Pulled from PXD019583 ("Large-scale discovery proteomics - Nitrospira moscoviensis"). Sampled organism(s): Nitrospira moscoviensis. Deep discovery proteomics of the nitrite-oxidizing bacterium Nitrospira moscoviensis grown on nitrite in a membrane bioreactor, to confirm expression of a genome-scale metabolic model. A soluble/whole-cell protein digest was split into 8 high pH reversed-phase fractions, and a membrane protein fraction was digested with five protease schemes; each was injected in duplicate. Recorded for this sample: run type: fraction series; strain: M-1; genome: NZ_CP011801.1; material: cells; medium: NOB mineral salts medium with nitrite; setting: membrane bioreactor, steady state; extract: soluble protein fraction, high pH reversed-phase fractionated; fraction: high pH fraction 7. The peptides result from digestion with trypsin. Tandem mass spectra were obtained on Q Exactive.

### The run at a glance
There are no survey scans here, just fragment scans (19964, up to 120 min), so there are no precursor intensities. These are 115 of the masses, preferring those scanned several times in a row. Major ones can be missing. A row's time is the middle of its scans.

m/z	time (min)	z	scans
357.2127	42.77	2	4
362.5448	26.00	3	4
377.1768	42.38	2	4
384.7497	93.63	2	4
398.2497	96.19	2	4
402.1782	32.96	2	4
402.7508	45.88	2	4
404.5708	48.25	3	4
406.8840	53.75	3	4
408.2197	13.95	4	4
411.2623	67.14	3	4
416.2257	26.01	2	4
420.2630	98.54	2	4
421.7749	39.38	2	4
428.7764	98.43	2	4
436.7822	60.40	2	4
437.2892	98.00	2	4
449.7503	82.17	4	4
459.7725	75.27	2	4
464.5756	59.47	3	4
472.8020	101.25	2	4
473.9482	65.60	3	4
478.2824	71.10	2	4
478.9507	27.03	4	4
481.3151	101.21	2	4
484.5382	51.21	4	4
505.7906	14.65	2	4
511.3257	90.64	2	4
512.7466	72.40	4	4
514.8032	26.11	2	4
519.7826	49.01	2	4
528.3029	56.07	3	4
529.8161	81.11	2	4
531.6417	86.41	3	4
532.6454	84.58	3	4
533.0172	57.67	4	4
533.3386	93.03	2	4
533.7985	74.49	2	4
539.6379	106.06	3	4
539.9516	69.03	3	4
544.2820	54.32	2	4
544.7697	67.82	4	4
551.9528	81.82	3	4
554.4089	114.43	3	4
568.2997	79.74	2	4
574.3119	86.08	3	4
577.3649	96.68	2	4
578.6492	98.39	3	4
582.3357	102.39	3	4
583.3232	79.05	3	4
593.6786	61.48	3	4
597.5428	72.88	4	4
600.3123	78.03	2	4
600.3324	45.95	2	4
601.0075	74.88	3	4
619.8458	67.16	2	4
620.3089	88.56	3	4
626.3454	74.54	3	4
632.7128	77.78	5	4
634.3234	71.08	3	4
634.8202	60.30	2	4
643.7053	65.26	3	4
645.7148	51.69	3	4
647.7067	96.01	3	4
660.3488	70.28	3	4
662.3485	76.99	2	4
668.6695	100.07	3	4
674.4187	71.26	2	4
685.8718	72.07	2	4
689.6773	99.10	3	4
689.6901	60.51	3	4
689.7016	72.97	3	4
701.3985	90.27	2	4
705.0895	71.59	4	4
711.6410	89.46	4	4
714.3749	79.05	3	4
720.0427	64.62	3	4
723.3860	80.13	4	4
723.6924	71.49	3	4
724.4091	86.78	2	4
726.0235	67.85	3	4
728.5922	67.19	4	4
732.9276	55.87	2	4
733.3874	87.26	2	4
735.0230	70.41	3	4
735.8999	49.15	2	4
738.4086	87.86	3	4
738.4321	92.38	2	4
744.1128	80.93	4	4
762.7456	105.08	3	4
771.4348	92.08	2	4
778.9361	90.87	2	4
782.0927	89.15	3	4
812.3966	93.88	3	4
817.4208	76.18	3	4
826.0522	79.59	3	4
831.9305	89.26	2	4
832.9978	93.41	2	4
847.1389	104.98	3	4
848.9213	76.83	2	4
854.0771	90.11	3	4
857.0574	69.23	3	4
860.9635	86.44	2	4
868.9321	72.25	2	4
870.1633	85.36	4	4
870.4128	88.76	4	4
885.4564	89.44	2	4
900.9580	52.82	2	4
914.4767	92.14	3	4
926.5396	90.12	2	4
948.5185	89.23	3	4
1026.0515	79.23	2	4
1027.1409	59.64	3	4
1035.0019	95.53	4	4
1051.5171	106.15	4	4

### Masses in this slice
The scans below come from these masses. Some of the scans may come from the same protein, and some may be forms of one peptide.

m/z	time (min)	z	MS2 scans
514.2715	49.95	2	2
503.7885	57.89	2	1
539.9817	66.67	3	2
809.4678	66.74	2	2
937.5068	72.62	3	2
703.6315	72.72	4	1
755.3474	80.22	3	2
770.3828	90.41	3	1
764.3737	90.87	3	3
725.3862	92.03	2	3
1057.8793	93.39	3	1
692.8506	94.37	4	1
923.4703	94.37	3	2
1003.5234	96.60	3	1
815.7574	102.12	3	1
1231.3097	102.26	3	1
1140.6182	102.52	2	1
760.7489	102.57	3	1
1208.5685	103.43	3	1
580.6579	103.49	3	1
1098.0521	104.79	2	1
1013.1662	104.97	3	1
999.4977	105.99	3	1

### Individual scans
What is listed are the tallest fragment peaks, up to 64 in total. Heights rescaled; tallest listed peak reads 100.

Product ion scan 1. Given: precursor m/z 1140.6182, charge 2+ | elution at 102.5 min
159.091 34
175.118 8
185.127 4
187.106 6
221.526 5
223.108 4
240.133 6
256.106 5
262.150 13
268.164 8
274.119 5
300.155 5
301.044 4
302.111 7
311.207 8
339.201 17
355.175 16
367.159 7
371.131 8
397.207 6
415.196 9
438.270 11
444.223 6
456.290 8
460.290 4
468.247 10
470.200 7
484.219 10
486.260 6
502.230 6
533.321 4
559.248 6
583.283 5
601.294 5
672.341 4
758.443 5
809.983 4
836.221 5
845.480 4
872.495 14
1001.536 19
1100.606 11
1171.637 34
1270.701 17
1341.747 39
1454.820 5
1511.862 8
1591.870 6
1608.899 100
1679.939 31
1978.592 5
Putative peptide: LDWSVAPGIAVAVENGQIVVSR
Assignment confidence: confident
Alternative assignments: none in contention
Protein: Large ribosomal subunit protein uL6 (rplF, A0A0K2G9V7)
Fragment ions:
159.091 34 immonium W
175.118 8 y1
185.127 4 internal IA
187.106 6 internal SV
221.526 5 unassigned
223.108 4 unassigned
240.133 6 unassigned
256.106 5 internal WS-H2O
262.150 13 y2
268.164 8 internal VAP
274.119 5 internal WS
300.155 5 internal AVE
301.044 4 unassigned
302.111 7 internal DW
311.207 8 unassigned
339.201 17 internal APGI
355.175 16 unassigned
367.159 7 unassigned
371.131 8 unassigned
397.207 6 unassigned
415.196 9 b3
438.270 11 internal PGIAV
444.223 6 internal WSVA
456.290 8 unassigned
460.290 4 y4
468.247 10 unassigned
470.200 7 unassigned
484.219 10 b4-H2O
486.260 6 unassigned
502.230 6 b4
533.321 4 unassigned
559.248 6 unassigned
583.283 5 b5-H2O
601.294 5 b5
672.341 4 b6
758.443 5 y7
809.983 4 unassigned
836.221 5 unassigned
845.480 4 unassigned
872.495 14 y8
1001.536 19 y9
1100.606 11 y10
1171.637 34 y11
1270.701 17 y12
1341.747 39 y13
1454.820 5 y14
1511.862 8 y15
1591.870 6 y16-NH3
1608.899 100 y16
1679.939 31 y17
1978.592 5 unassigned

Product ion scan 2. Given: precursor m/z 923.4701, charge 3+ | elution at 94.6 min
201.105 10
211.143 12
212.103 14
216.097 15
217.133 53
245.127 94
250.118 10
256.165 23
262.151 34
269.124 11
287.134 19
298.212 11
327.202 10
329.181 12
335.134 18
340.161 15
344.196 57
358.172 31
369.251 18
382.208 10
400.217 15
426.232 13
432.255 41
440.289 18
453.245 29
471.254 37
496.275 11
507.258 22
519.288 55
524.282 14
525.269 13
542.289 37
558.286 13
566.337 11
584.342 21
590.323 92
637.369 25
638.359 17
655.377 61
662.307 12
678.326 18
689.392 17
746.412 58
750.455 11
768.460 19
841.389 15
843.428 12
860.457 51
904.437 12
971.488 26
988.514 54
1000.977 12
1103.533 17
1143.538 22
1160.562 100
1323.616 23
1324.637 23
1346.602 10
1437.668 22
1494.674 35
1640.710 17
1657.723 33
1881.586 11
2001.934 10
Putative peptide: LAISQAAIPFVYGNYGDQNGVASGLSR
Assignment confidence: confident
Alternative assignments: none in contention
Protein: 2-oxoacid:ferredoxin oxidoreductase, beta subunit (forB, A0A0K2G8D4)
Fragment ions:
201.105 10 unassigned
211.143 12 internal IP
212.103 14 unassigned
216.097 15 internal SQ
217.133 53 unassigned
245.127 94 y2-NH3
250.118 10 unassigned
256.165 23 internal AAI
262.151 34 y2
269.124 11 internal SQA-H2O
287.134 19 internal SQA
298.212 11 b3
327.202 10 unassigned
329.181 12 internal ISQ
335.134 18 internal YGN
340.161 15 unassigned
344.196 57 internal PFV
358.172 31 internal SQAA
369.251 18 unassigned
382.208 10 unassigned
400.217 15 internal AISQ
426.232 13 unassigned
432.255 41 y4
440.289 18 unassigned
453.245 29 unassigned
471.254 37 unassigned
496.275 11 b5-NH3
507.258 22 internal PFVY
519.288 55 y5
524.282 14 unassigned
525.269 13 unassigned
542.289 37 unassigned
558.286 13 unassigned
566.337 11 unassigned
584.342 21 b6
590.323 92 y6
637.369 25 b7-H2O
638.359 17 unassigned
655.377 61 b7
662.307 12 unassigned
678.326 18 internal PFVYGN
689.392 17 y7
746.412 58 y8
750.455 11 b8-H2O
768.460 19 b8
841.389 15 unassigned
843.428 12 y9-NH3
860.457 51 y9
904.437 12 unassigned
971.488 26 y10-NH3
988.514 54 y10
1000.977 12 y19++
1103.533 17 y11
1143.538 22 y12-NH3
1160.562 100 y12
1323.616 23 y13
1324.637 23 unassigned
1346.602 10 unassigned
1437.668 22 y14
1494.674 35 y15
1640.710 17 y16-NH3
1657.723 33 unassigned
1881.586 11 unassigned
2001.934 10 unassigned

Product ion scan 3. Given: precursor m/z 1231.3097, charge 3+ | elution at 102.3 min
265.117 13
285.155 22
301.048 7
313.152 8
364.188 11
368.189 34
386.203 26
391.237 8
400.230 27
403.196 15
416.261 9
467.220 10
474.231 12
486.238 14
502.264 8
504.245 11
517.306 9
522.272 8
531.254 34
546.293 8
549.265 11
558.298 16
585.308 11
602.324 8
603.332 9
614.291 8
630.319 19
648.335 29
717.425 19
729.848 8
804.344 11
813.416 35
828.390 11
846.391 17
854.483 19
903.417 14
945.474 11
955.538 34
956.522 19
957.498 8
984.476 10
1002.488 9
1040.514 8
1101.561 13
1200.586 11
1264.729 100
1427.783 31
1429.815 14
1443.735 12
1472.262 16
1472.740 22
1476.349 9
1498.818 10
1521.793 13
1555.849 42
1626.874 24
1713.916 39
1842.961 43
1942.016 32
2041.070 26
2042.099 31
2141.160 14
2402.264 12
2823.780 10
Putative peptide: GVQTYVVGPGSAATFDVVVESAGAYPLVTHSLTGALR as its M+2 isotope
Assignment confidence: confident
Alternative assignments: none in contention
Protein: Copper-containing nitrite reductase (NITMOv2_3200, A0A0K2GFH4)
Fragment ions:
265.117 13 internal TY
285.155 22 b3
301.048 7 unassigned
313.152 8 internal PGSA
364.188 11 internal TYV
368.189 34 b4-H2O
386.203 26 b4
391.237 8 unassigned
400.230 27 unassigned
403.196 15 unassigned
416.261 9 y4
467.220 10 unassigned
474.231 12 unassigned
486.238 14 unassigned
502.264 8 unassigned
504.245 11 unassigned
517.306 9 y5
522.272 8 unassigned
531.254 34 b5-H2O
546.293 8 unassigned
549.265 11 b5
558.298 16 unassigned
585.308 11 unassigned
602.324 8 unassigned
603.332 9 unassigned
614.291 8 unassigned
630.319 19 b6-H2O
648.335 29 b6
717.425 19 y7
729.848 8 unassigned
804.344 11 unassigned
813.416 35 unassigned
828.390 11 unassigned
846.391 17 unassigned
854.483 19 y8
903.417 14 unassigned
945.474 11 unassigned
955.538 34 y9
956.522 19 unassigned
957.498 8 unassigned
984.476 10 unassigned
1002.488 9 unassigned
1040.514 8 unassigned
1101.561 13 unassigned
1200.586 11 unassigned
1264.729 100 y12
1427.783 31 y13
1429.815 14 unassigned
1443.735 12 y29++
1472.262 16 y30++
1472.740 22 unassigned
1476.349 9 unassigned
1498.818 10 y14
1521.793 13 y31++
1555.849 42 y15
1626.874 24 y16
1713.916 39 y17
1842.961 43 y18
1942.016 32 y19
2041.070 26 y20
2042.099 31 unassigned
2141.160 14 unassigned
2402.264 12 y23
2823.780 10 unassigned

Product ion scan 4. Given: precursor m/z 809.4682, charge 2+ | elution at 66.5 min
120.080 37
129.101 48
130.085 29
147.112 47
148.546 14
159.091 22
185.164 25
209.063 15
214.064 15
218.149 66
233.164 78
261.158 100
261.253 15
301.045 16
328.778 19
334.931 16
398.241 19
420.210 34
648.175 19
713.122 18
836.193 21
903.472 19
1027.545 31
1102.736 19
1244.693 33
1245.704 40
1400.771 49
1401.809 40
Putative peptide: FLLPYRPVVISDAK
Assignment confidence: fairly confident
Alternative assignments: none in contention
Protein: Beta-N-acetylglucosaminidase (nagZ, A0A0K2G6R4)
Fragment ions:
120.080 37 immonium F
129.101 48 y1-H2O
130.085 29 y1-NH3
147.112 47 y1
148.546 14 unassigned
159.091 22 unassigned
185.164 25 unassigned
209.063 15 unassigned
214.064 15 unassigned
218.149 66 y2
233.164 78 a2
261.158 100 b2
261.253 15 unassigned
301.045 16 unassigned
328.778 19 unassigned
334.931 16 unassigned
398.241 19 unassigned
420.210 34 y4
648.175 19 unassigned
713.122 18 unassigned
836.193 21 unassigned
903.472 19 unassigned
1027.545 31 unassigned
1102.736 19 unassigned
1244.693 33 y11
1245.704 40 y11 isotope
1400.771 49 unassigned
1401.809 40 unassigned

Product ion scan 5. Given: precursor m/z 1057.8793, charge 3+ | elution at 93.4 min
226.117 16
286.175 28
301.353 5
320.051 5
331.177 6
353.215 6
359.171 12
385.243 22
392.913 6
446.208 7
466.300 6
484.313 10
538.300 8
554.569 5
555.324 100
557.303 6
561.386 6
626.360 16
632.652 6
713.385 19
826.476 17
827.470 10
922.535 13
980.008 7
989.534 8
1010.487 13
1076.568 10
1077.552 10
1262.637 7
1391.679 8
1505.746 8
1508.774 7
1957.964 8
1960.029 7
Putative peptide: TIAVVPFNSIATPQVQDQGESYLSAPPSVR
Assignment confidence: fairly confident
Alternative assignments: none in contention
Protein: Lipoprotein (NITMOv2_0841, A0A0K2G8H7)
Fragment ions:
226.117 16 internal PQ
286.175 28 b3
301.353 5 unassigned
320.051 5 unassigned
331.177 6 unassigned
353.215 6 unassigned
359.171 12 internal PFN
385.243 22 b4
392.913 6 unassigned
446.208 7 unassigned
466.300 6 b5-H2O
484.313 10 b5
538.300 8 y5-NH3
554.569 5 unassigned
555.324 100 y5
557.303 6 unassigned
561.386 6 unassigned
626.360 16 y6
632.652 6 unassigned
713.385 19 y7
826.476 17 y8
827.470 10 unassigned
922.535 13 unassigned
980.008 7 unassigned
989.534 8 y9
1010.487 13 unassigned
1076.568 10 y10
1077.552 10 unassigned
1262.637 7 y12
1391.679 8 unassigned
1505.746 8 unassigned
1508.774 7 unassigned
1957.964 8 y18
1960.029 7 unassigned

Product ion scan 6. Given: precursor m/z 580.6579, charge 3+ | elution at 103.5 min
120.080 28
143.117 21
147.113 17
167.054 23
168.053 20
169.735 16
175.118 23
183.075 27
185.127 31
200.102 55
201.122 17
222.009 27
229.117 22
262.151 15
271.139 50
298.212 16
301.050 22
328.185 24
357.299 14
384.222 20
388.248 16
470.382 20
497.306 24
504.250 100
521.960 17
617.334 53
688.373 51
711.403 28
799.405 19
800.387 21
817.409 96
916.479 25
Putative peptide: AQALLVDLVEALNQSR
Assignment confidence: confident
Alternative assignments: none in contention
Protein: PilZ domain-containing protein (NITMOv2_0191, A0A0K2G6N1)
Fragment ions:
120.080 28 unassigned
143.117 21 unassigned
147.113 17 unassigned
167.054 23 unassigned
168.053 20 unassigned
169.735 16 unassigned
175.118 23 y1
183.075 27 b2-NH3
185.127 31 internal AL
200.102 55 b2
201.122 17 internal DL-CO
222.009 27 unassigned
229.117 22 internal DL
262.151 15 y2
271.139 50 b3
298.212 16 internal ALL
301.050 22 unassigned
328.185 24 internal LVD
357.299 14 unassigned
384.222 20 b4
388.248 16 unassigned
470.382 20 unassigned
497.306 24 b5
504.250 100 y4
521.960 17 unassigned
617.334 53 y5
688.373 51 y6
711.403 28 b7
799.405 19 y7-H2O
800.387 21 y7-NH3
817.409 96 y7
916.479 25 y8

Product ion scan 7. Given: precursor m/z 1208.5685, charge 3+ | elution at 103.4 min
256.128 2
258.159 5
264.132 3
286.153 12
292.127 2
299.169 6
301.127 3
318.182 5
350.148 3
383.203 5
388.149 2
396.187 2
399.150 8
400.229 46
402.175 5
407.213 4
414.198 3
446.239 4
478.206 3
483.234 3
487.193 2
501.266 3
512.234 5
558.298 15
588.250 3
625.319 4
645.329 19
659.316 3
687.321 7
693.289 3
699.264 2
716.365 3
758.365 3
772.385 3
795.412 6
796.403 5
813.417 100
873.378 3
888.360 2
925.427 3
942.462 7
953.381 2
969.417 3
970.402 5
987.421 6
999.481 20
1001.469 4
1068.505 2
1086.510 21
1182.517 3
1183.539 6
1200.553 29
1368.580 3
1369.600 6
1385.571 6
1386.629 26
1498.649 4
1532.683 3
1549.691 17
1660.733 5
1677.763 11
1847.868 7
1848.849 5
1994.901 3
Putative peptide: unassigned

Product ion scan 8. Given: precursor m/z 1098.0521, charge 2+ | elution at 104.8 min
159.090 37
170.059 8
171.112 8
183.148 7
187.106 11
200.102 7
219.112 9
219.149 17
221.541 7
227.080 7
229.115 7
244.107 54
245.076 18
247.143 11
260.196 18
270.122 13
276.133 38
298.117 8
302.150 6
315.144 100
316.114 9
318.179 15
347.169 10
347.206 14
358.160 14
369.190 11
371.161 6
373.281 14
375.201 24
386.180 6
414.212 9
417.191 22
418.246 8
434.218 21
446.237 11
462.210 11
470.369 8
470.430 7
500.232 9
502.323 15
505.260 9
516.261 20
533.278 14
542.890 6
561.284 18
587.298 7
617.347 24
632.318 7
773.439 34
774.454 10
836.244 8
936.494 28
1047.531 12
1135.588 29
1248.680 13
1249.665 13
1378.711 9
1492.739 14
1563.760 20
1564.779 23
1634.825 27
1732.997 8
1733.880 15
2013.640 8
Putative peptide: WGAFVAADELAQYGVDELLK
Assignment confidence: confident
Alternative assignments: none in contention
Protein: Lipoprotein (NITMOv2_0841, A0A0K2G8H7)
Fragment ions:
159.090 37 immonium W
170.059 8 unassigned
171.112 8 internal VA
183.148 7 unassigned
187.106 11 unassigned
200.102 7 internal AQ
219.112 9 internal AF
219.149 17 internal FV-CO
221.541 7 unassigned
227.080 7 unassigned
229.115 7 unassigned
244.107 54 b2
245.076 18 internal DE
247.143 11 internal FV
260.196 18 y2
270.122 13 unassigned
276.133 38 internal GAF
298.117 8 unassigned
302.150 6 unassigned
315.144 100 b3
316.114 9 internal ADE
318.179 15 internal AFV
347.169 10 unassigned
347.206 14 unassigned
358.160 14 internal DEL
369.190 11 unassigned
371.161 6 unassigned
373.281 14 y3
375.201 24 internal GAFV
386.180 6 unassigned
414.212 9 unassigned
417.191 22 unassigned
418.246 8 unassigned
434.218 21 a4
446.237 11 unassigned
462.210 11 b4
470.369 8 unassigned
470.430 7 unassigned
500.232 9 unassigned
502.323 15 y4
505.260 9 unassigned
516.261 20 unassigned
533.278 14 unassigned
542.890 6 unassigned
561.284 18 b5
587.298 7 unassigned
617.347 24 y5
632.318 7 b6
773.439 34 y7
774.454 10 unassigned
836.244 8 unassigned
936.494 28 y8
1047.531 12 y9-NH3
1135.588 29 y10
1248.680 13 y11
1249.665 13 unassigned
1378.711 9 unassigned
1492.739 14 y13
1563.760 20 unassigned
1564.779 23 unassigned
1634.825 27 y15
1732.997 8 unassigned
1733.880 15 y16
2013.640 8 unassigned

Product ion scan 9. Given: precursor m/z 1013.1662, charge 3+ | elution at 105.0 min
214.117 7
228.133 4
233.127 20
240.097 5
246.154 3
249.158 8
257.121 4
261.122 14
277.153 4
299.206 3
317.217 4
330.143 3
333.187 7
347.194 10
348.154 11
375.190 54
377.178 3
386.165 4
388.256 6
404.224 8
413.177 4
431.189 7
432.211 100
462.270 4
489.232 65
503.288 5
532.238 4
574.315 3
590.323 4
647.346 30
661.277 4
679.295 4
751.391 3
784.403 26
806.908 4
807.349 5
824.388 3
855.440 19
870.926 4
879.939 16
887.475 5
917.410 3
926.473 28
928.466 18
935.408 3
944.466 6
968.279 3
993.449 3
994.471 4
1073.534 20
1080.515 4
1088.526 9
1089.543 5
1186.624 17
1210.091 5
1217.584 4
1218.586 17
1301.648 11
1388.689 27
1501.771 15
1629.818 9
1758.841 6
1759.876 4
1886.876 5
Putative peptide: YDGVVLTDDLEMLAIIDHYGIEDATVR as its M+1 isotope
Assignment confidence: tentative
Alternative assignments: none in contention
Protein: Beta-N-acetylglucosaminidase (nagZ, A0A0K2G6R4), if the peptide is right
Fragment ions:
214.117 7 unassigned
228.133 4 unassigned
233.127 20 unassigned
240.097 5 unassigned
246.154 3 unassigned
249.158 8 unassigned
257.121 4 unassigned
261.122 14 unassigned
277.153 4 unassigned
299.206 3 unassigned
317.217 4 unassigned
330.143 3 unassigned
333.187 7 unassigned
347.194 10 unassigned
348.154 11 unassigned
375.190 54 unassigned
377.178 3 unassigned
386.165 4 unassigned
388.256 6 unassigned
404.224 8 unassigned
413.177 4 unassigned
431.189 7 unassigned
432.211 100 unassigned
462.270 4 unassigned
489.232 65 unassigned
503.288 5 unassigned
532.238 4 unassigned
574.315 3 unassigned
590.323 4 unassigned
647.346 30 b6
661.277 4 unassigned
679.295 4 unassigned
751.391 3 y13++
784.403 26 unassigned
806.908 4 unassigned
807.349 5 unassigned
824.388 3 unassigned
855.440 19 unassigned
870.926 4 unassigned
879.939 16 unassigned
887.475 5 unassigned
917.410 3 unassigned
926.473 28 unassigned
928.466 18 unassigned
935.408 3 unassigned
944.466 6 unassigned
968.279 3 unassigned
993.449 3 unassigned
994.471 4 unassigned
1073.534 20 b10-H2O
1080.515 4 unassigned
1088.526 9 unassigned
1089.543 5 unassigned
1186.624 17 unassigned
1210.091 5 unassigned
1217.584 4 unassigned
1218.586 17 unassigned
1301.648 11 unassigned
1388.689 27 y12
1501.771 15 y13
1629.818 9 unassigned
1758.841 6 unassigned
1759.876 4 unassigned
1886.876 5 unassigned

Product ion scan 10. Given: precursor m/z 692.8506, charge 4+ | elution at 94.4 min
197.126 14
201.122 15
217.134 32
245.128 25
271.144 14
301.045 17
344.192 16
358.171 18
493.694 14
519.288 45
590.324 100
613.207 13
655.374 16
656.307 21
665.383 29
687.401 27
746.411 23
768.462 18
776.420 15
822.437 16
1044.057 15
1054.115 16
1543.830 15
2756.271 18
The same neutral mass as scan 2, in a different charge state and at about the same time. Recurring here: that scan's b7, b8, y5, y6 and y8.
Putative peptide: LAISQAAIPFVYGNYGDQNGVASGLSR
Assignment confidence: tentative
Alternative assignments: none in contention
Protein: 2-oxoacid:ferredoxin oxidoreductase, beta subunit (forB, A0A0K2G8D4), if the peptide is right
Fragment ions:
197.126 14 unassigned
201.122 15 internal IS
217.134 32 unassigned
245.128 25 y2-NH3
271.144 14 unassigned
301.045 17 unassigned
344.192 16 unassigned
358.171 18 internal SQAA
493.694 14 unassigned
519.288 45 y5
590.324 100 y6
613.207 13 unassigned
655.374 16 b7
656.307 21 unassigned
665.383 29 unassigned
687.401 27 unassigned
746.411 23 y8
768.462 18 b8
776.420 15 unassigned
822.437 16 unassigned
1044.057 15 unassigned
1054.115 16 unassigned
1543.830 15 unassigned
2756.271 18 unassigned

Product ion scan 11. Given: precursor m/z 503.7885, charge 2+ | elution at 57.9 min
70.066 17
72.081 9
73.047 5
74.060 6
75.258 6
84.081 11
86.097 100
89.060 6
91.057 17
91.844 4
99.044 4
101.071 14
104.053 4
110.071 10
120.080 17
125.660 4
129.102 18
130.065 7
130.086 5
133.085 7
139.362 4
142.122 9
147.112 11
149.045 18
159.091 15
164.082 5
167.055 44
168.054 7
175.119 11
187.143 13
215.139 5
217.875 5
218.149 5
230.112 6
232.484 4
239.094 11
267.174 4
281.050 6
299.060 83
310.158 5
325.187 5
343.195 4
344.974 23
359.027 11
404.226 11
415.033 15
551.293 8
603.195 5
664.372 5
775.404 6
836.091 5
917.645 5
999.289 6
Putative peptide: ITQLFWAK
Assignment confidence: confident
Alternative assignments: none in contention
Protein: Lipoprotein (NITMOv2_0841, A0A0K2G8H7)
Fragment ions:
70.066 17 unassigned
72.081 9 unassigned
73.047 5 unassigned
74.060 6 immonium T
75.258 6 unassigned
84.081 11 immonium K-NH3
86.097 100 immonium L/I
89.060 6 unassigned
91.057 17 unassigned
91.844 4 unassigned
99.044 4 unassigned
101.071 14 immonium Q
104.053 4 unassigned
110.071 10 unassigned
120.080 17 immonium F
125.660 4 unassigned
129.102 18 y1-H2O
130.065 7 unassigned
130.086 5 y1-NH3
133.085 7 unassigned
139.362 4 unassigned
142.122 9 unassigned
147.112 11 y1
149.045 18 unassigned
159.091 15 immonium W
164.082 5 unassigned
167.055 44 unassigned
168.054 7 unassigned
175.119 11 unassigned
187.143 13 a2
215.139 5 b2
217.875 5 unassigned
218.149 5 y2
230.112 6 unassigned
232.484 4 unassigned
239.094 11 unassigned
267.174 4 unassigned
281.050 6 unassigned
299.060 83 unassigned
310.158 5 unassigned
325.187 5 b3-H2O
343.195 4 b3
344.974 23 unassigned
359.027 11 unassigned
404.226 11 y3
415.033 15 unassigned
551.293 8 y4
603.195 5 unassigned
664.372 5 y5
775.404 6 y6-NH3
836.091 5 unassigned
917.645 5 unassigned
999.289 6 unassigned

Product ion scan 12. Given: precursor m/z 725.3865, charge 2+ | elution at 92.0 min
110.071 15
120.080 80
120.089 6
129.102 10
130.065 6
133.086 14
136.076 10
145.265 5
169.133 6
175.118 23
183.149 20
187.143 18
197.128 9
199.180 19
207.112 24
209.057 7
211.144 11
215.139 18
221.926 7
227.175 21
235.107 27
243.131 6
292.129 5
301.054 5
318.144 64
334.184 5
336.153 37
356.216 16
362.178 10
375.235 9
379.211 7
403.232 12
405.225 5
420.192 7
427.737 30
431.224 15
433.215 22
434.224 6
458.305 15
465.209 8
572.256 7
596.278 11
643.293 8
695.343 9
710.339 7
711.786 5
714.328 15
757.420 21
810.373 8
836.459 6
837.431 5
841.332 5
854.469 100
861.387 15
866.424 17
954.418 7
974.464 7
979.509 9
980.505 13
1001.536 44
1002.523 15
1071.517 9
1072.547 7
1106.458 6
Putative peptide: SFTIFPPSDLLGR
Assignment confidence: confident
Alternative assignments: none in contention
Protein: Beta-N-acetylglucosaminidase (nagZ, A0A0K2G6R4)
Fragment ions:
110.071 15 unassigned
120.080 80 immonium F
120.089 6 unassigned
129.102 10 unassigned
130.065 6 unassigned
133.086 14 unassigned
136.076 10 unassigned
145.265 5 unassigned
169.133 6 unassigned
175.118 23 y1
183.149 20 unassigned
187.143 18 internal TI-CO
197.128 9 internal TI-H2O
199.180 19 internal LL-CO
207.112 24 a2
209.057 7 unassigned
211.144 11 unassigned
215.139 18 internal TI
221.926 7 unassigned
227.175 21 internal LL
235.107 27 b2
243.131 6 unassigned
292.129 5 unassigned
301.054 5 unassigned
318.144 64 b3-H2O
334.184 5 unassigned
336.153 37 b3
356.216 16 unassigned
362.178 10 unassigned
375.235 9 unassigned
379.211 7 y7++
403.232 12 unassigned
405.225 5 unassigned
420.192 7 unassigned
427.737 30 y8++
431.224 15 b4-H2O
433.215 22 unassigned
434.224 6 unassigned
458.305 15 y4
465.209 8 unassigned
572.256 7 unassigned
596.278 11 unassigned
643.293 8 unassigned
695.343 9 unassigned
710.339 7 unassigned
711.786 5 unassigned
714.328 15 unassigned
757.420 21 y7
810.373 8 unassigned
836.459 6 y8-H2O
837.431 5 unassigned
841.332 5 unassigned
854.469 100 y8
861.387 15 unassigned
866.424 17 unassigned
954.418 7 unassigned
974.464 7 b9-H2O
979.509 9 unassigned
980.505 13 unassigned
1001.536 44 y9
1002.523 15 unassigned
1071.517 9 unassigned
1072.547 7 unassigned
1106.458 6 unassigned

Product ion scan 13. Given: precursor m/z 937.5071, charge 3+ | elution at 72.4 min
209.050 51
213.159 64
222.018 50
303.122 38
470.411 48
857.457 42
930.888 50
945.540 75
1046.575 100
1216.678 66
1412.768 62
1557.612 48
Putative peptide: IVVGENRPFPTGQAQGITGGTLVTIER
Assignment confidence: tentative
Alternative assignments: none in contention
Protein: Putative general secretion pathway protein D (NITMOv2_4575, A0A0K2GJ26), if the peptide is right
Fragment ions:
209.050 51 unassigned
213.159 64 b2
222.018 50 unassigned
303.122 38 unassigned
470.411 48 unassigned
857.457 42 unassigned
930.888 50 unassigned
945.540 75 y9
1046.575 100 y10
1216.678 66 y12
1412.768 62 unassigned
1557.612 48 unassigned

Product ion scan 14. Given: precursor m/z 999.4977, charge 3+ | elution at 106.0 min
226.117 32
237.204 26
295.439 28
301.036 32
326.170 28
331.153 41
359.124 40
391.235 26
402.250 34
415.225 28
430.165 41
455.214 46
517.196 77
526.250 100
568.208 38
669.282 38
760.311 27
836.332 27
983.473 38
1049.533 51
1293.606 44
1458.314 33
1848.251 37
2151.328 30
Putative peptide: unassigned

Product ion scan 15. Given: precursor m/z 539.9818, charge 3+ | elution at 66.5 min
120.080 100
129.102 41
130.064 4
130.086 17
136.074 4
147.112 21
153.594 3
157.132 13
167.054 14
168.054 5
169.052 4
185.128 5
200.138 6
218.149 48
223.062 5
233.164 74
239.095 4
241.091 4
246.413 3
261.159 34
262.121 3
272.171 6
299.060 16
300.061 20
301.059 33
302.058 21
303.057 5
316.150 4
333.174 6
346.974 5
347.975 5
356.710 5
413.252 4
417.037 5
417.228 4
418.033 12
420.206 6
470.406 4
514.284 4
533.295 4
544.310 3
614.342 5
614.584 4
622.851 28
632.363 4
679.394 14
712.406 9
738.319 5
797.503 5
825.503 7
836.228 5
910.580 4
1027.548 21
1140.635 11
The same neutral mass as scan 4, in a different charge state and at about the same time. The peaks in common include scan 4's b2, y1, y2 and y4.
Putative peptide: FLLPYRPVVISDAK
Assignment confidence: confident
Alternative assignments: none in contention
Protein: Beta-N-acetylglucosaminidase (nagZ, A0A0K2G6R4)
Fragment ions:
120.080 100 immonium F
129.102 41 y1-H2O
130.064 4 unassigned
130.086 17 y1-NH3
136.074 4 immonium Y
147.112 21 y1
153.594 3 unassigned
157.132 13 unassigned
167.054 14 unassigned
168.054 5 unassigned
169.052 4 unassigned
185.128 5 unassigned
200.138 6 y2-H2O
218.149 48 y2
223.062 5 unassigned
233.164 74 a2
239.095 4 unassigned
241.091 4 unassigned
246.413 3 unassigned
261.159 34 b2
262.121 3 unassigned
272.171 6 unassigned
299.060 16 unassigned
300.061 20 unassigned
301.059 33 unassigned
302.058 21 unassigned
303.057 5 unassigned
316.150 4 y3-NH3
333.174 6 y3
346.974 5 unassigned
347.975 5 unassigned
356.710 5 unassigned
413.252 4 unassigned
417.037 5 unassigned
417.228 4 unassigned
418.033 12 unassigned
420.206 6 y4
470.406 4 unassigned
514.284 4 unassigned
533.295 4 y5
544.310 3 unassigned
614.342 5 y6-H2O
614.584 4 unassigned
622.851 28 y11++
632.363 4 y6
679.394 14 y12++
712.406 9 internal PYRPVV
738.319 5 unassigned
797.503 5 unassigned
825.503 7 unassigned
836.228 5 unassigned
910.580 4 unassigned
1027.548 21 unassigned
1140.635 11 unassigned

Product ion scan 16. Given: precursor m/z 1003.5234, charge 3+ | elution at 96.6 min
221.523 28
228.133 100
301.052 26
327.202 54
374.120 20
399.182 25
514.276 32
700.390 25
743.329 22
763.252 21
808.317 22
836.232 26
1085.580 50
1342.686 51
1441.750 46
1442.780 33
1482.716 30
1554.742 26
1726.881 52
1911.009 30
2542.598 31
Putative peptide: NLVGADQATGAVAIGDIVQEGQTVQFHLR as its M+1 isotope
Assignment confidence: fairly confident
Alternative assignments: none in contention
Protein: FIST C-domain domain-containing protein (NITMOv2_0239, A0A0K2G6V2)
Fragment ions:
221.523 28 unassigned
228.133 100 b2
301.052 26 unassigned
327.202 54 b3
374.120 20 unassigned
399.182 25 unassigned
514.276 32 unassigned
700.390 25 y5
743.329 22 unassigned
763.252 21 unassigned
808.317 22 unassigned
836.232 26 unassigned
1085.580 50 y9
1342.686 51 y11
1441.750 46 y12
1442.780 33 unassigned
1482.716 30 unassigned
1554.742 26 unassigned
1726.881 52 y15
1911.009 30 y17
2542.598 31 unassigned

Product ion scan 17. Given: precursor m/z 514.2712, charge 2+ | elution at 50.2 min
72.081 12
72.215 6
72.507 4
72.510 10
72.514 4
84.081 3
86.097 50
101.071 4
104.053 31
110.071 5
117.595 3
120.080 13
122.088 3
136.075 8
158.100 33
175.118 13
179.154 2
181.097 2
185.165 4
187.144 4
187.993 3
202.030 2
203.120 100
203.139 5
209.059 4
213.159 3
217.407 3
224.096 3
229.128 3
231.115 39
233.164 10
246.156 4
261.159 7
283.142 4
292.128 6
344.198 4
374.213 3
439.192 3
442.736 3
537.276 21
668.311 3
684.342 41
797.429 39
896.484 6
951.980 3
Putative peptide: MVIFYQAR
Assignment confidence: confident
Alternative assignments: none in contention
Protein: Pentapeptide repeat protein (NITMOv2_3836, A0A0K2GGY8)
Fragment ions:
72.081 12 immonium V
72.215 6 unassigned
72.507 4 unassigned
72.510 10 unassigned
72.514 4 unassigned
84.081 3 unassigned
86.097 50 immonium L/I
101.071 4 immonium Q
104.053 31 immonium M
110.071 5 unassigned
117.595 3 unassigned
120.080 13 immonium F
122.088 3 unassigned
136.075 8 immonium Y
158.100 33 unassigned
175.118 13 y1
179.154 2 unassigned
181.097 2 unassigned
185.165 4 internal VI-CO
187.144 4 unassigned
187.993 3 unassigned
202.030 2 unassigned
203.120 100 a2
203.139 5 unassigned
209.059 4 unassigned
213.159 3 internal VI
217.407 3 unassigned
224.096 3 unassigned
229.128 3 y2-NH3
231.115 39 b2
233.164 10 internal IF-CO
246.156 4 y2
261.159 7 internal IF
283.142 4 unassigned
292.128 6 internal YQ
344.198 4 b3
374.213 3 y3
439.192 3 internal FYQ
442.736 3 unassigned
537.276 21 y4
668.311 3 unassigned
684.342 41 y5
797.429 39 y6
896.484 6 unassigned
951.980 3 unassigned

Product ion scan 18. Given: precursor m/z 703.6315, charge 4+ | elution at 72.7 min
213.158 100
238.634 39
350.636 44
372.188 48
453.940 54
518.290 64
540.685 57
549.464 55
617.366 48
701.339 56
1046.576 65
Putative peptide: IVVGENRPFPTGQAQGITGGTLVTIER as its M+1 isotope
Assignment confidence: tentative
Alternative assignments: none in contention
Protein: Putative general secretion pathway protein D (NITMOv2_4575, A0A0K2GJ26), if the peptide is right
Fragment ions:
213.158 100 b2
238.634 39 unassigned
350.636 44 unassigned
372.188 48 unassigned
453.940 54 unassigned
518.290 64 y4
540.685 57 unassigned
549.464 55 unassigned
617.366 48 y5
701.339 56 unassigned
1046.576 65 y10

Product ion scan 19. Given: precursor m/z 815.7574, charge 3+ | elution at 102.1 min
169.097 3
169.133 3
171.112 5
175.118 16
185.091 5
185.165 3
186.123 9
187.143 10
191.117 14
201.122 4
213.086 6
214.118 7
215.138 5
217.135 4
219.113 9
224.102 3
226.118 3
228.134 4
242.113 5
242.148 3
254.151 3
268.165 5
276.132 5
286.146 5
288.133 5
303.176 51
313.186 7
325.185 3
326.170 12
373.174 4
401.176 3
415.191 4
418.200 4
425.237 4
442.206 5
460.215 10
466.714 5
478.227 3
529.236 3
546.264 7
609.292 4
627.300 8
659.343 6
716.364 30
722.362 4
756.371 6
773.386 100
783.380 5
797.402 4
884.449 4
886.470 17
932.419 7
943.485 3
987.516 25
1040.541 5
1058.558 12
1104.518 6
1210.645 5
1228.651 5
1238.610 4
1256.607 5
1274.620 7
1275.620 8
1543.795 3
Putative peptide: AFGTTPDLVSDLGLATIGGLQDQR
Assignment confidence: confident
Alternative assignments: none in contention
Protein: Beta-N-acetylglucosaminidase (nagZ, A0A0K2G6R4)
Fragment ions:
169.097 3 unassigned
169.133 3 unassigned
171.112 5 internal LG
175.118 16 y1
185.091 5 internal PD-CO
185.165 3 unassigned
186.123 9 unassigned
187.143 10 internal TI-CO
191.117 14 a2
201.122 4 unassigned
213.086 6 internal PD
214.118 7 unassigned
215.138 5 internal TI
217.135 4 unassigned
219.113 9 b2
224.102 3 unassigned
226.118 3 unassigned
228.134 4 internal IGG
242.113 5 unassigned
242.148 3 internal LQ
254.151 3 unassigned
268.165 5 unassigned
276.132 5 b3
286.146 5 y2-NH3
288.133 5 unassigned
303.176 51 y2
313.186 7 unassigned
325.185 3 unassigned
326.170 12 internal PDL
373.174 4 unassigned
401.176 3 y3-NH3
415.191 4 unassigned
418.200 4 y3
425.237 4 internal PDLV
442.206 5 unassigned
460.215 10 b5-H2O
466.714 5 unassigned
478.227 3 b5
529.236 3 y4-NH3
546.264 7 y4
609.292 4 unassigned
627.300 8 unassigned
659.343 6 y5
716.364 30 y6
722.362 4 unassigned
756.371 6 unassigned
773.386 100 y7
783.380 5 unassigned
797.402 4 unassigned
884.449 4 b9-H2O
886.470 17 y8
932.419 7 unassigned
943.485 3 unassigned
987.516 25 y9
1040.541 5 y10-H2O
1058.558 12 y10
1104.518 6 b11
1210.645 5 y12-H2O
1228.651 5 y12
1238.610 4 unassigned
1256.607 5 b13-H2O
1274.620 7 b13
1275.620 8 b13 isotope
1543.795 3 y15

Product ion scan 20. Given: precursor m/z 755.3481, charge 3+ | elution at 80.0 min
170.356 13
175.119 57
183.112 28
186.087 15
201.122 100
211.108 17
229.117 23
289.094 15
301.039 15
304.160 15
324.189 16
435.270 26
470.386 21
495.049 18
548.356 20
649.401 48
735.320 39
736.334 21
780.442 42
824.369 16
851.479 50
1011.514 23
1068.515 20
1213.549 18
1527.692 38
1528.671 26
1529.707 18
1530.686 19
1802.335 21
Putative peptide: EVLEEHPMC[Carbamidomethyl]AGC[Carbamidomethyl]AMTLFIR
Assignment confidence: confident
Alternative assignments: none in contention
Protein: 2-oxoacid:ferredoxin oxidoreductase, beta subunit (forB, A0A0K2G8D4)
Fragment ions:
170.356 13 unassigned
175.119 57 y1
183.112 28 unassigned
186.087 15 unassigned
201.122 100 a2
211.108 17 b2-H2O
229.117 23 b2
289.094 15 internal C[Carbamidomethyl]AG
301.039 15 unassigned
304.160 15 unassigned
324.189 16 b3-H2O
435.270 26 y3
470.386 21 unassigned
495.049 18 unassigned
548.356 20 y4
649.401 48 y5
735.320 39 unassigned
736.334 21 unassigned
780.442 42 y6
824.369 16 y14-NH3++
851.479 50 y7
1011.514 23 y8
1068.515 20 unassigned
1213.549 18 unassigned
1527.692 38 y13
1528.671 26 unassigned
1529.707 18 unassigned
1530.686 19 unassigned
1802.335 21 unassigned

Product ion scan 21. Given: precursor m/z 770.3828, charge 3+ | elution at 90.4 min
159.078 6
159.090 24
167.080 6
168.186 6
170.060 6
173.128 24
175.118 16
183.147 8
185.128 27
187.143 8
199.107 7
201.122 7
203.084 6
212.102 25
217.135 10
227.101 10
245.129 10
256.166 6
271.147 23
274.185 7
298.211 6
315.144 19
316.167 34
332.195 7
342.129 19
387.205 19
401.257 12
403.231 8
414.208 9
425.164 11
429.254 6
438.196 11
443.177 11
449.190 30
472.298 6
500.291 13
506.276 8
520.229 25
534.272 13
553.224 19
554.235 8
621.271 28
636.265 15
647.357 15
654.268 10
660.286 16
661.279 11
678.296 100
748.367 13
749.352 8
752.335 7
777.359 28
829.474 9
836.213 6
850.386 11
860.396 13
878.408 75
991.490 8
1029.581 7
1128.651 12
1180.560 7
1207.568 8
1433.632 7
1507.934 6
Putative peptide: LAMIAFPNP[Oxidation]EDTITVGTAGC[Carbamidomethyl]GR as its M+2 isotope
Assignment confidence: tentative
Alternative assignments: LAMIAFP[Oxidation]NPEDTITVGTAGC[Carbamidomethyl]GR as its M+2 isotope (tentative)
Positional isomers that this scan does not fully resolve.
Protein: 2-oxoacid:ferredoxin oxidoreductase, beta subunit (forB, A0A0K2G8D4)
Fragment ions, assuming the first:
159.078 6 unassigned
159.090 24 unassigned
167.080 6 unassigned
168.186 6 unassigned
170.060 6 unassigned
173.128 24 internal TV-CO
175.118 16 y1
183.147 8 unassigned
185.128 27 b2
187.143 8 unassigned
199.107 7 unassigned
201.122 7 internal TV
203.084 6 internal AM
212.102 25 internal PN
217.135 10 internal MI-CO
227.101 10 unassigned
245.129 10 internal MI
256.166 6 unassigned
271.147 23 unassigned
274.185 7 unassigned
298.211 6 unassigned
315.144 19 unassigned
316.167 34 b3
332.195 7 internal IAF
342.129 19 unassigned
387.205 19 internal AMIA
401.257 12 a4
403.231 8 unassigned
414.208 9 unassigned
425.164 11 unassigned
429.254 6 b4
438.196 11 unassigned
443.177 11 unassigned
449.190 30 y4
472.298 6 unassigned
500.291 13 b5
506.276 8 unassigned
520.229 25 y5
534.272 13 unassigned
553.224 19 unassigned
554.235 8 unassigned
621.271 28 y6
636.265 15 unassigned
647.357 15 b6
654.268 10 unassigned
660.286 16 y7-H2O
661.279 11 y7-NH3
678.296 100 y7
748.367 13 unassigned
749.352 8 unassigned
752.335 7 unassigned
777.359 28 y8
829.474 9 unassigned
836.213 6 unassigned
850.386 11 unassigned
860.396 13 y9-H2O
878.408 75 y9
991.490 8 y10
1029.581 7 unassigned
1128.651 12 unassigned
1180.560 7 unassigned
1207.568 8 y12
1433.632 7 unassigned
1507.934 6 unassigned

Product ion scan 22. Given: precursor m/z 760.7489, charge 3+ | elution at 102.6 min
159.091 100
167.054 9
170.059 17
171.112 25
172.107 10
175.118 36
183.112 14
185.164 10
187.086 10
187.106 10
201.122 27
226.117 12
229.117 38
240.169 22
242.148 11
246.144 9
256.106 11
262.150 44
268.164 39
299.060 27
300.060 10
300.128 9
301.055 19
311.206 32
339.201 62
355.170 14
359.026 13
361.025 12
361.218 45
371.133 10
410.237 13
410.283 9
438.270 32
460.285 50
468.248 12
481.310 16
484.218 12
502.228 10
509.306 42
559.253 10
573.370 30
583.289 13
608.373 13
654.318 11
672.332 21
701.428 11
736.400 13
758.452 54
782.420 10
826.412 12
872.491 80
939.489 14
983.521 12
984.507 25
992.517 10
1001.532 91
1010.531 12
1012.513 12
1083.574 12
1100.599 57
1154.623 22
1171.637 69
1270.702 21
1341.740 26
Same neutral mass as scan 1, in a different charge state and at about the same time. The peaks in common include scan 1's y4, y7, y8, y9, y10, y11, y12 and y13.
Putative peptide: LDWSVAPGIAVAVENGQIVVSR
Assignment confidence: confident
Alternative assignments: none in contention
Protein: Large ribosomal subunit protein uL6 (rplF, A0A0K2G9V7)
Fragment ions:
159.091 100 immonium W
167.054 9 unassigned
170.059 17 unassigned
171.112 25 internal VA
172.107 10 y3-H2O++
175.118 36 y1
183.112 14 unassigned
185.164 10 unassigned
187.086 10 unassigned
187.106 10 internal SV
201.122 27 a2
226.117 12 internal APG
229.117 38 b2
240.169 22 unassigned
242.148 11 internal QI
246.144 9 unassigned
256.106 11 unassigned
262.150 44 y2
268.164 39 internal VAP
299.060 27 unassigned
300.060 10 unassigned
300.128 9 internal NGQ
301.055 19 unassigned
311.206 32 unassigned
339.201 62 internal APGI
355.170 14 unassigned
359.026 13 unassigned
361.025 12 unassigned
361.218 45 y3
371.133 10 unassigned
410.237 13 unassigned
410.283 9 unassigned
438.270 32 internal PGIAV
460.285 50 y4
468.248 12 unassigned
481.310 16 unassigned
484.218 12 b4-H2O
502.228 10 b4
509.306 42 internal PGIAVA
559.253 10 unassigned
573.370 30 y5
583.289 13 b5-H2O
608.373 13 unassigned
654.318 11 b6-H2O
672.332 21 b6
701.428 11 y6
736.400 13 unassigned
758.452 54 y7
782.420 10 unassigned
826.412 12 b8
872.491 80 y8
939.489 14 b9
983.521 12 y9-H2O
984.507 25 y9-NH3
992.517 10 b10-H2O
1001.532 91 y9
1010.531 12 b10
1012.513 12 unassigned
1083.574 12 y10-NH3
1100.599 57 y10
1154.623 22 unassigned
1171.637 69 y11
1270.702 21 y12
1341.740 26 y13

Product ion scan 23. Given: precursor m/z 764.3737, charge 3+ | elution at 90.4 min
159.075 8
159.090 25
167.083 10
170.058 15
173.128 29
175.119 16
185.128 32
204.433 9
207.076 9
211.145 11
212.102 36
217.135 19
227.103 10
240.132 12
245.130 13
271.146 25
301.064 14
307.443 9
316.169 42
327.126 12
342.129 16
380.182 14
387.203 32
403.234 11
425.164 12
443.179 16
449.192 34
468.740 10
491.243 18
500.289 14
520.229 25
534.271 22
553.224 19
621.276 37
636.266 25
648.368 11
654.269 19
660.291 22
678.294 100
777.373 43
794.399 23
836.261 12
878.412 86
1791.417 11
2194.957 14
Putative peptide: LAMIAFPNPEDTITVGTAGC[Carbamidomethyl]GR
Assignment confidence: fairly confident
Alternative assignments: none in contention
Protein: 2-oxoacid:ferredoxin oxidoreductase, beta subunit (forB, A0A0K2G8D4)
Fragment ions:
159.075 8 internal GT
159.090 25 unassigned
167.083 10 unassigned
170.058 15 unassigned
173.128 29 unassigned
175.119 16 y1
185.128 32 b2
204.433 9 unassigned
207.076 9 unassigned
211.145 11 unassigned
212.102 36 internal PN
217.135 19 internal MI-CO
227.103 10 internal PE
240.132 12 unassigned
245.130 13 internal MI
271.146 25 unassigned
301.064 14 unassigned
307.443 9 unassigned
316.169 42 b3
327.126 12 unassigned
342.129 16 internal PED
380.182 14 y8-H2O++
387.203 32 internal AMIA
403.234 11 unassigned
425.164 12 unassigned
443.179 16 internal PEDT
449.192 34 y4
468.740 10 unassigned
491.243 18 unassigned
500.289 14 b5
520.229 25 y5
534.271 22 unassigned
553.224 19 internal PNPED
621.276 37 y6
636.266 25 unassigned
648.368 11 unassigned
654.269 19 internal PNPEDT
660.291 22 y7-H2O
678.294 100 y7
777.373 43 y8
794.399 23 unassigned
836.261 12 unassigned
878.412 86 y9
1791.417 11 unassigned
2194.957 14 unassigned

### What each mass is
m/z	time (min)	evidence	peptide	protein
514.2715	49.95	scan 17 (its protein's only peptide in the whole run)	MVIFYQAR	Pentapeptide repeat protein (A0A0K2GGY8) (rests on one peptide)
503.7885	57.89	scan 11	ITQLFWAK	Lipoprotein (A0A0K2G8H7)
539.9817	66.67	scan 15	FLLPYRPVVISDAK	nagZ
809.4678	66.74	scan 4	FLLPYRPVVISDAK	nagZ
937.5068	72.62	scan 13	IVVGENRPFPTGQAQGITGGTLVTIER (uncertain)	Putative general secretion pathway protein D (A0A0K2GJ26), if the peptide is right
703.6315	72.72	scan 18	IVVGENRPFPTGQAQGITGGTLVTIER as its M+1 isotope (uncertain)	Putative general secretion pathway protein D (A0A0K2GJ26), if the peptide is right
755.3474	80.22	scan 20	EVLEEHPMC[Carbamidomethyl]AGC[Carbamidomethyl]AMTLFIR	forB
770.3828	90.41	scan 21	LAMIAFPNP[Oxidation]EDTITVGTAGC[Carbamidomethyl]GR as its M+2 isotope (site uncertain)	forB
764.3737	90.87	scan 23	LAMIAFPNPEDTITVGTAGC[Carbamidomethyl]GR	forB
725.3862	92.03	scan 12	SFTIFPPSDLLGR	nagZ
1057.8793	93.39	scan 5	TIAVVPFNSIATPQVQDQGESYLSAPPSVR	Lipoprotein (A0A0K2G8H7)
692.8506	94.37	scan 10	LAISQAAIPFVYGNYGDQNGVASGLSR (uncertain)	forB, if the peptide is right
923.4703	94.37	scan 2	LAISQAAIPFVYGNYGDQNGVASGLSR	forB
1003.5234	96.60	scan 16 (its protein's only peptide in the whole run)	NLVGADQATGAVAIGDIVQEGQTVQFHLR as its M+1 isotope	FIST C-domain domain-containing protein (A0A0K2G6V2) (rests on one peptide)
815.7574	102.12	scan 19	AFGTTPDLVSDLGLATIGGLQDQR	nagZ
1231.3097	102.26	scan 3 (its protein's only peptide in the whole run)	GVQTYVVGPGSAATFDVVVESAGAYPLVTHSLTGALR as its M+2 isotope	Copper-containing nitrite reductase (A0A0K2GFH4) (rests on one peptide)
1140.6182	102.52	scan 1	LDWSVAPGIAVAVENGQIVVSR	rplF
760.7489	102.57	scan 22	LDWSVAPGIAVAVENGQIVVSR	rplF
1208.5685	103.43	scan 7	unknown	-
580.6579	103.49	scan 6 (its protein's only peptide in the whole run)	AQALLVDLVEALNQSR	PilZ domain-containing protein (A0A0K2G6N1) (rests on one peptide)
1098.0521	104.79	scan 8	WGAFVAADELAQYGVDELLK	Lipoprotein (A0A0K2G8H7)
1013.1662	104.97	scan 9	YDGVVLTDDLEMLAIIDHYGIEDATVR as its M+1 isotope (uncertain)	nagZ, if the peptide is right
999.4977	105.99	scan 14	unknown	-

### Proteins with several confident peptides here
- Scans 2, 20, 21 and 23: 3 peptides of 2-oxoacid:ferredoxin oxidoreductase, beta subunit (forB, A0A0K2G8D4). These scans cover residues 43-110 of its 299 residues. Scan 10 may belong here too.
- Scans 4, 12, 15 and 19: 3 peptides of Beta-N-acetylglucosaminidase (nagZ, A0A0K2G6R4). These scans cover residues 83-95, 141-164 and 327-340 of its 367 residues. Scan 9 may belong here too.
- Scans 5, 8 and 11: 3 peptides of Lipoprotein (NITMOv2_0841, A0A0K2G8H7). These scans cover residues 46-75, 105-112 and 215-234 of its 244 residues.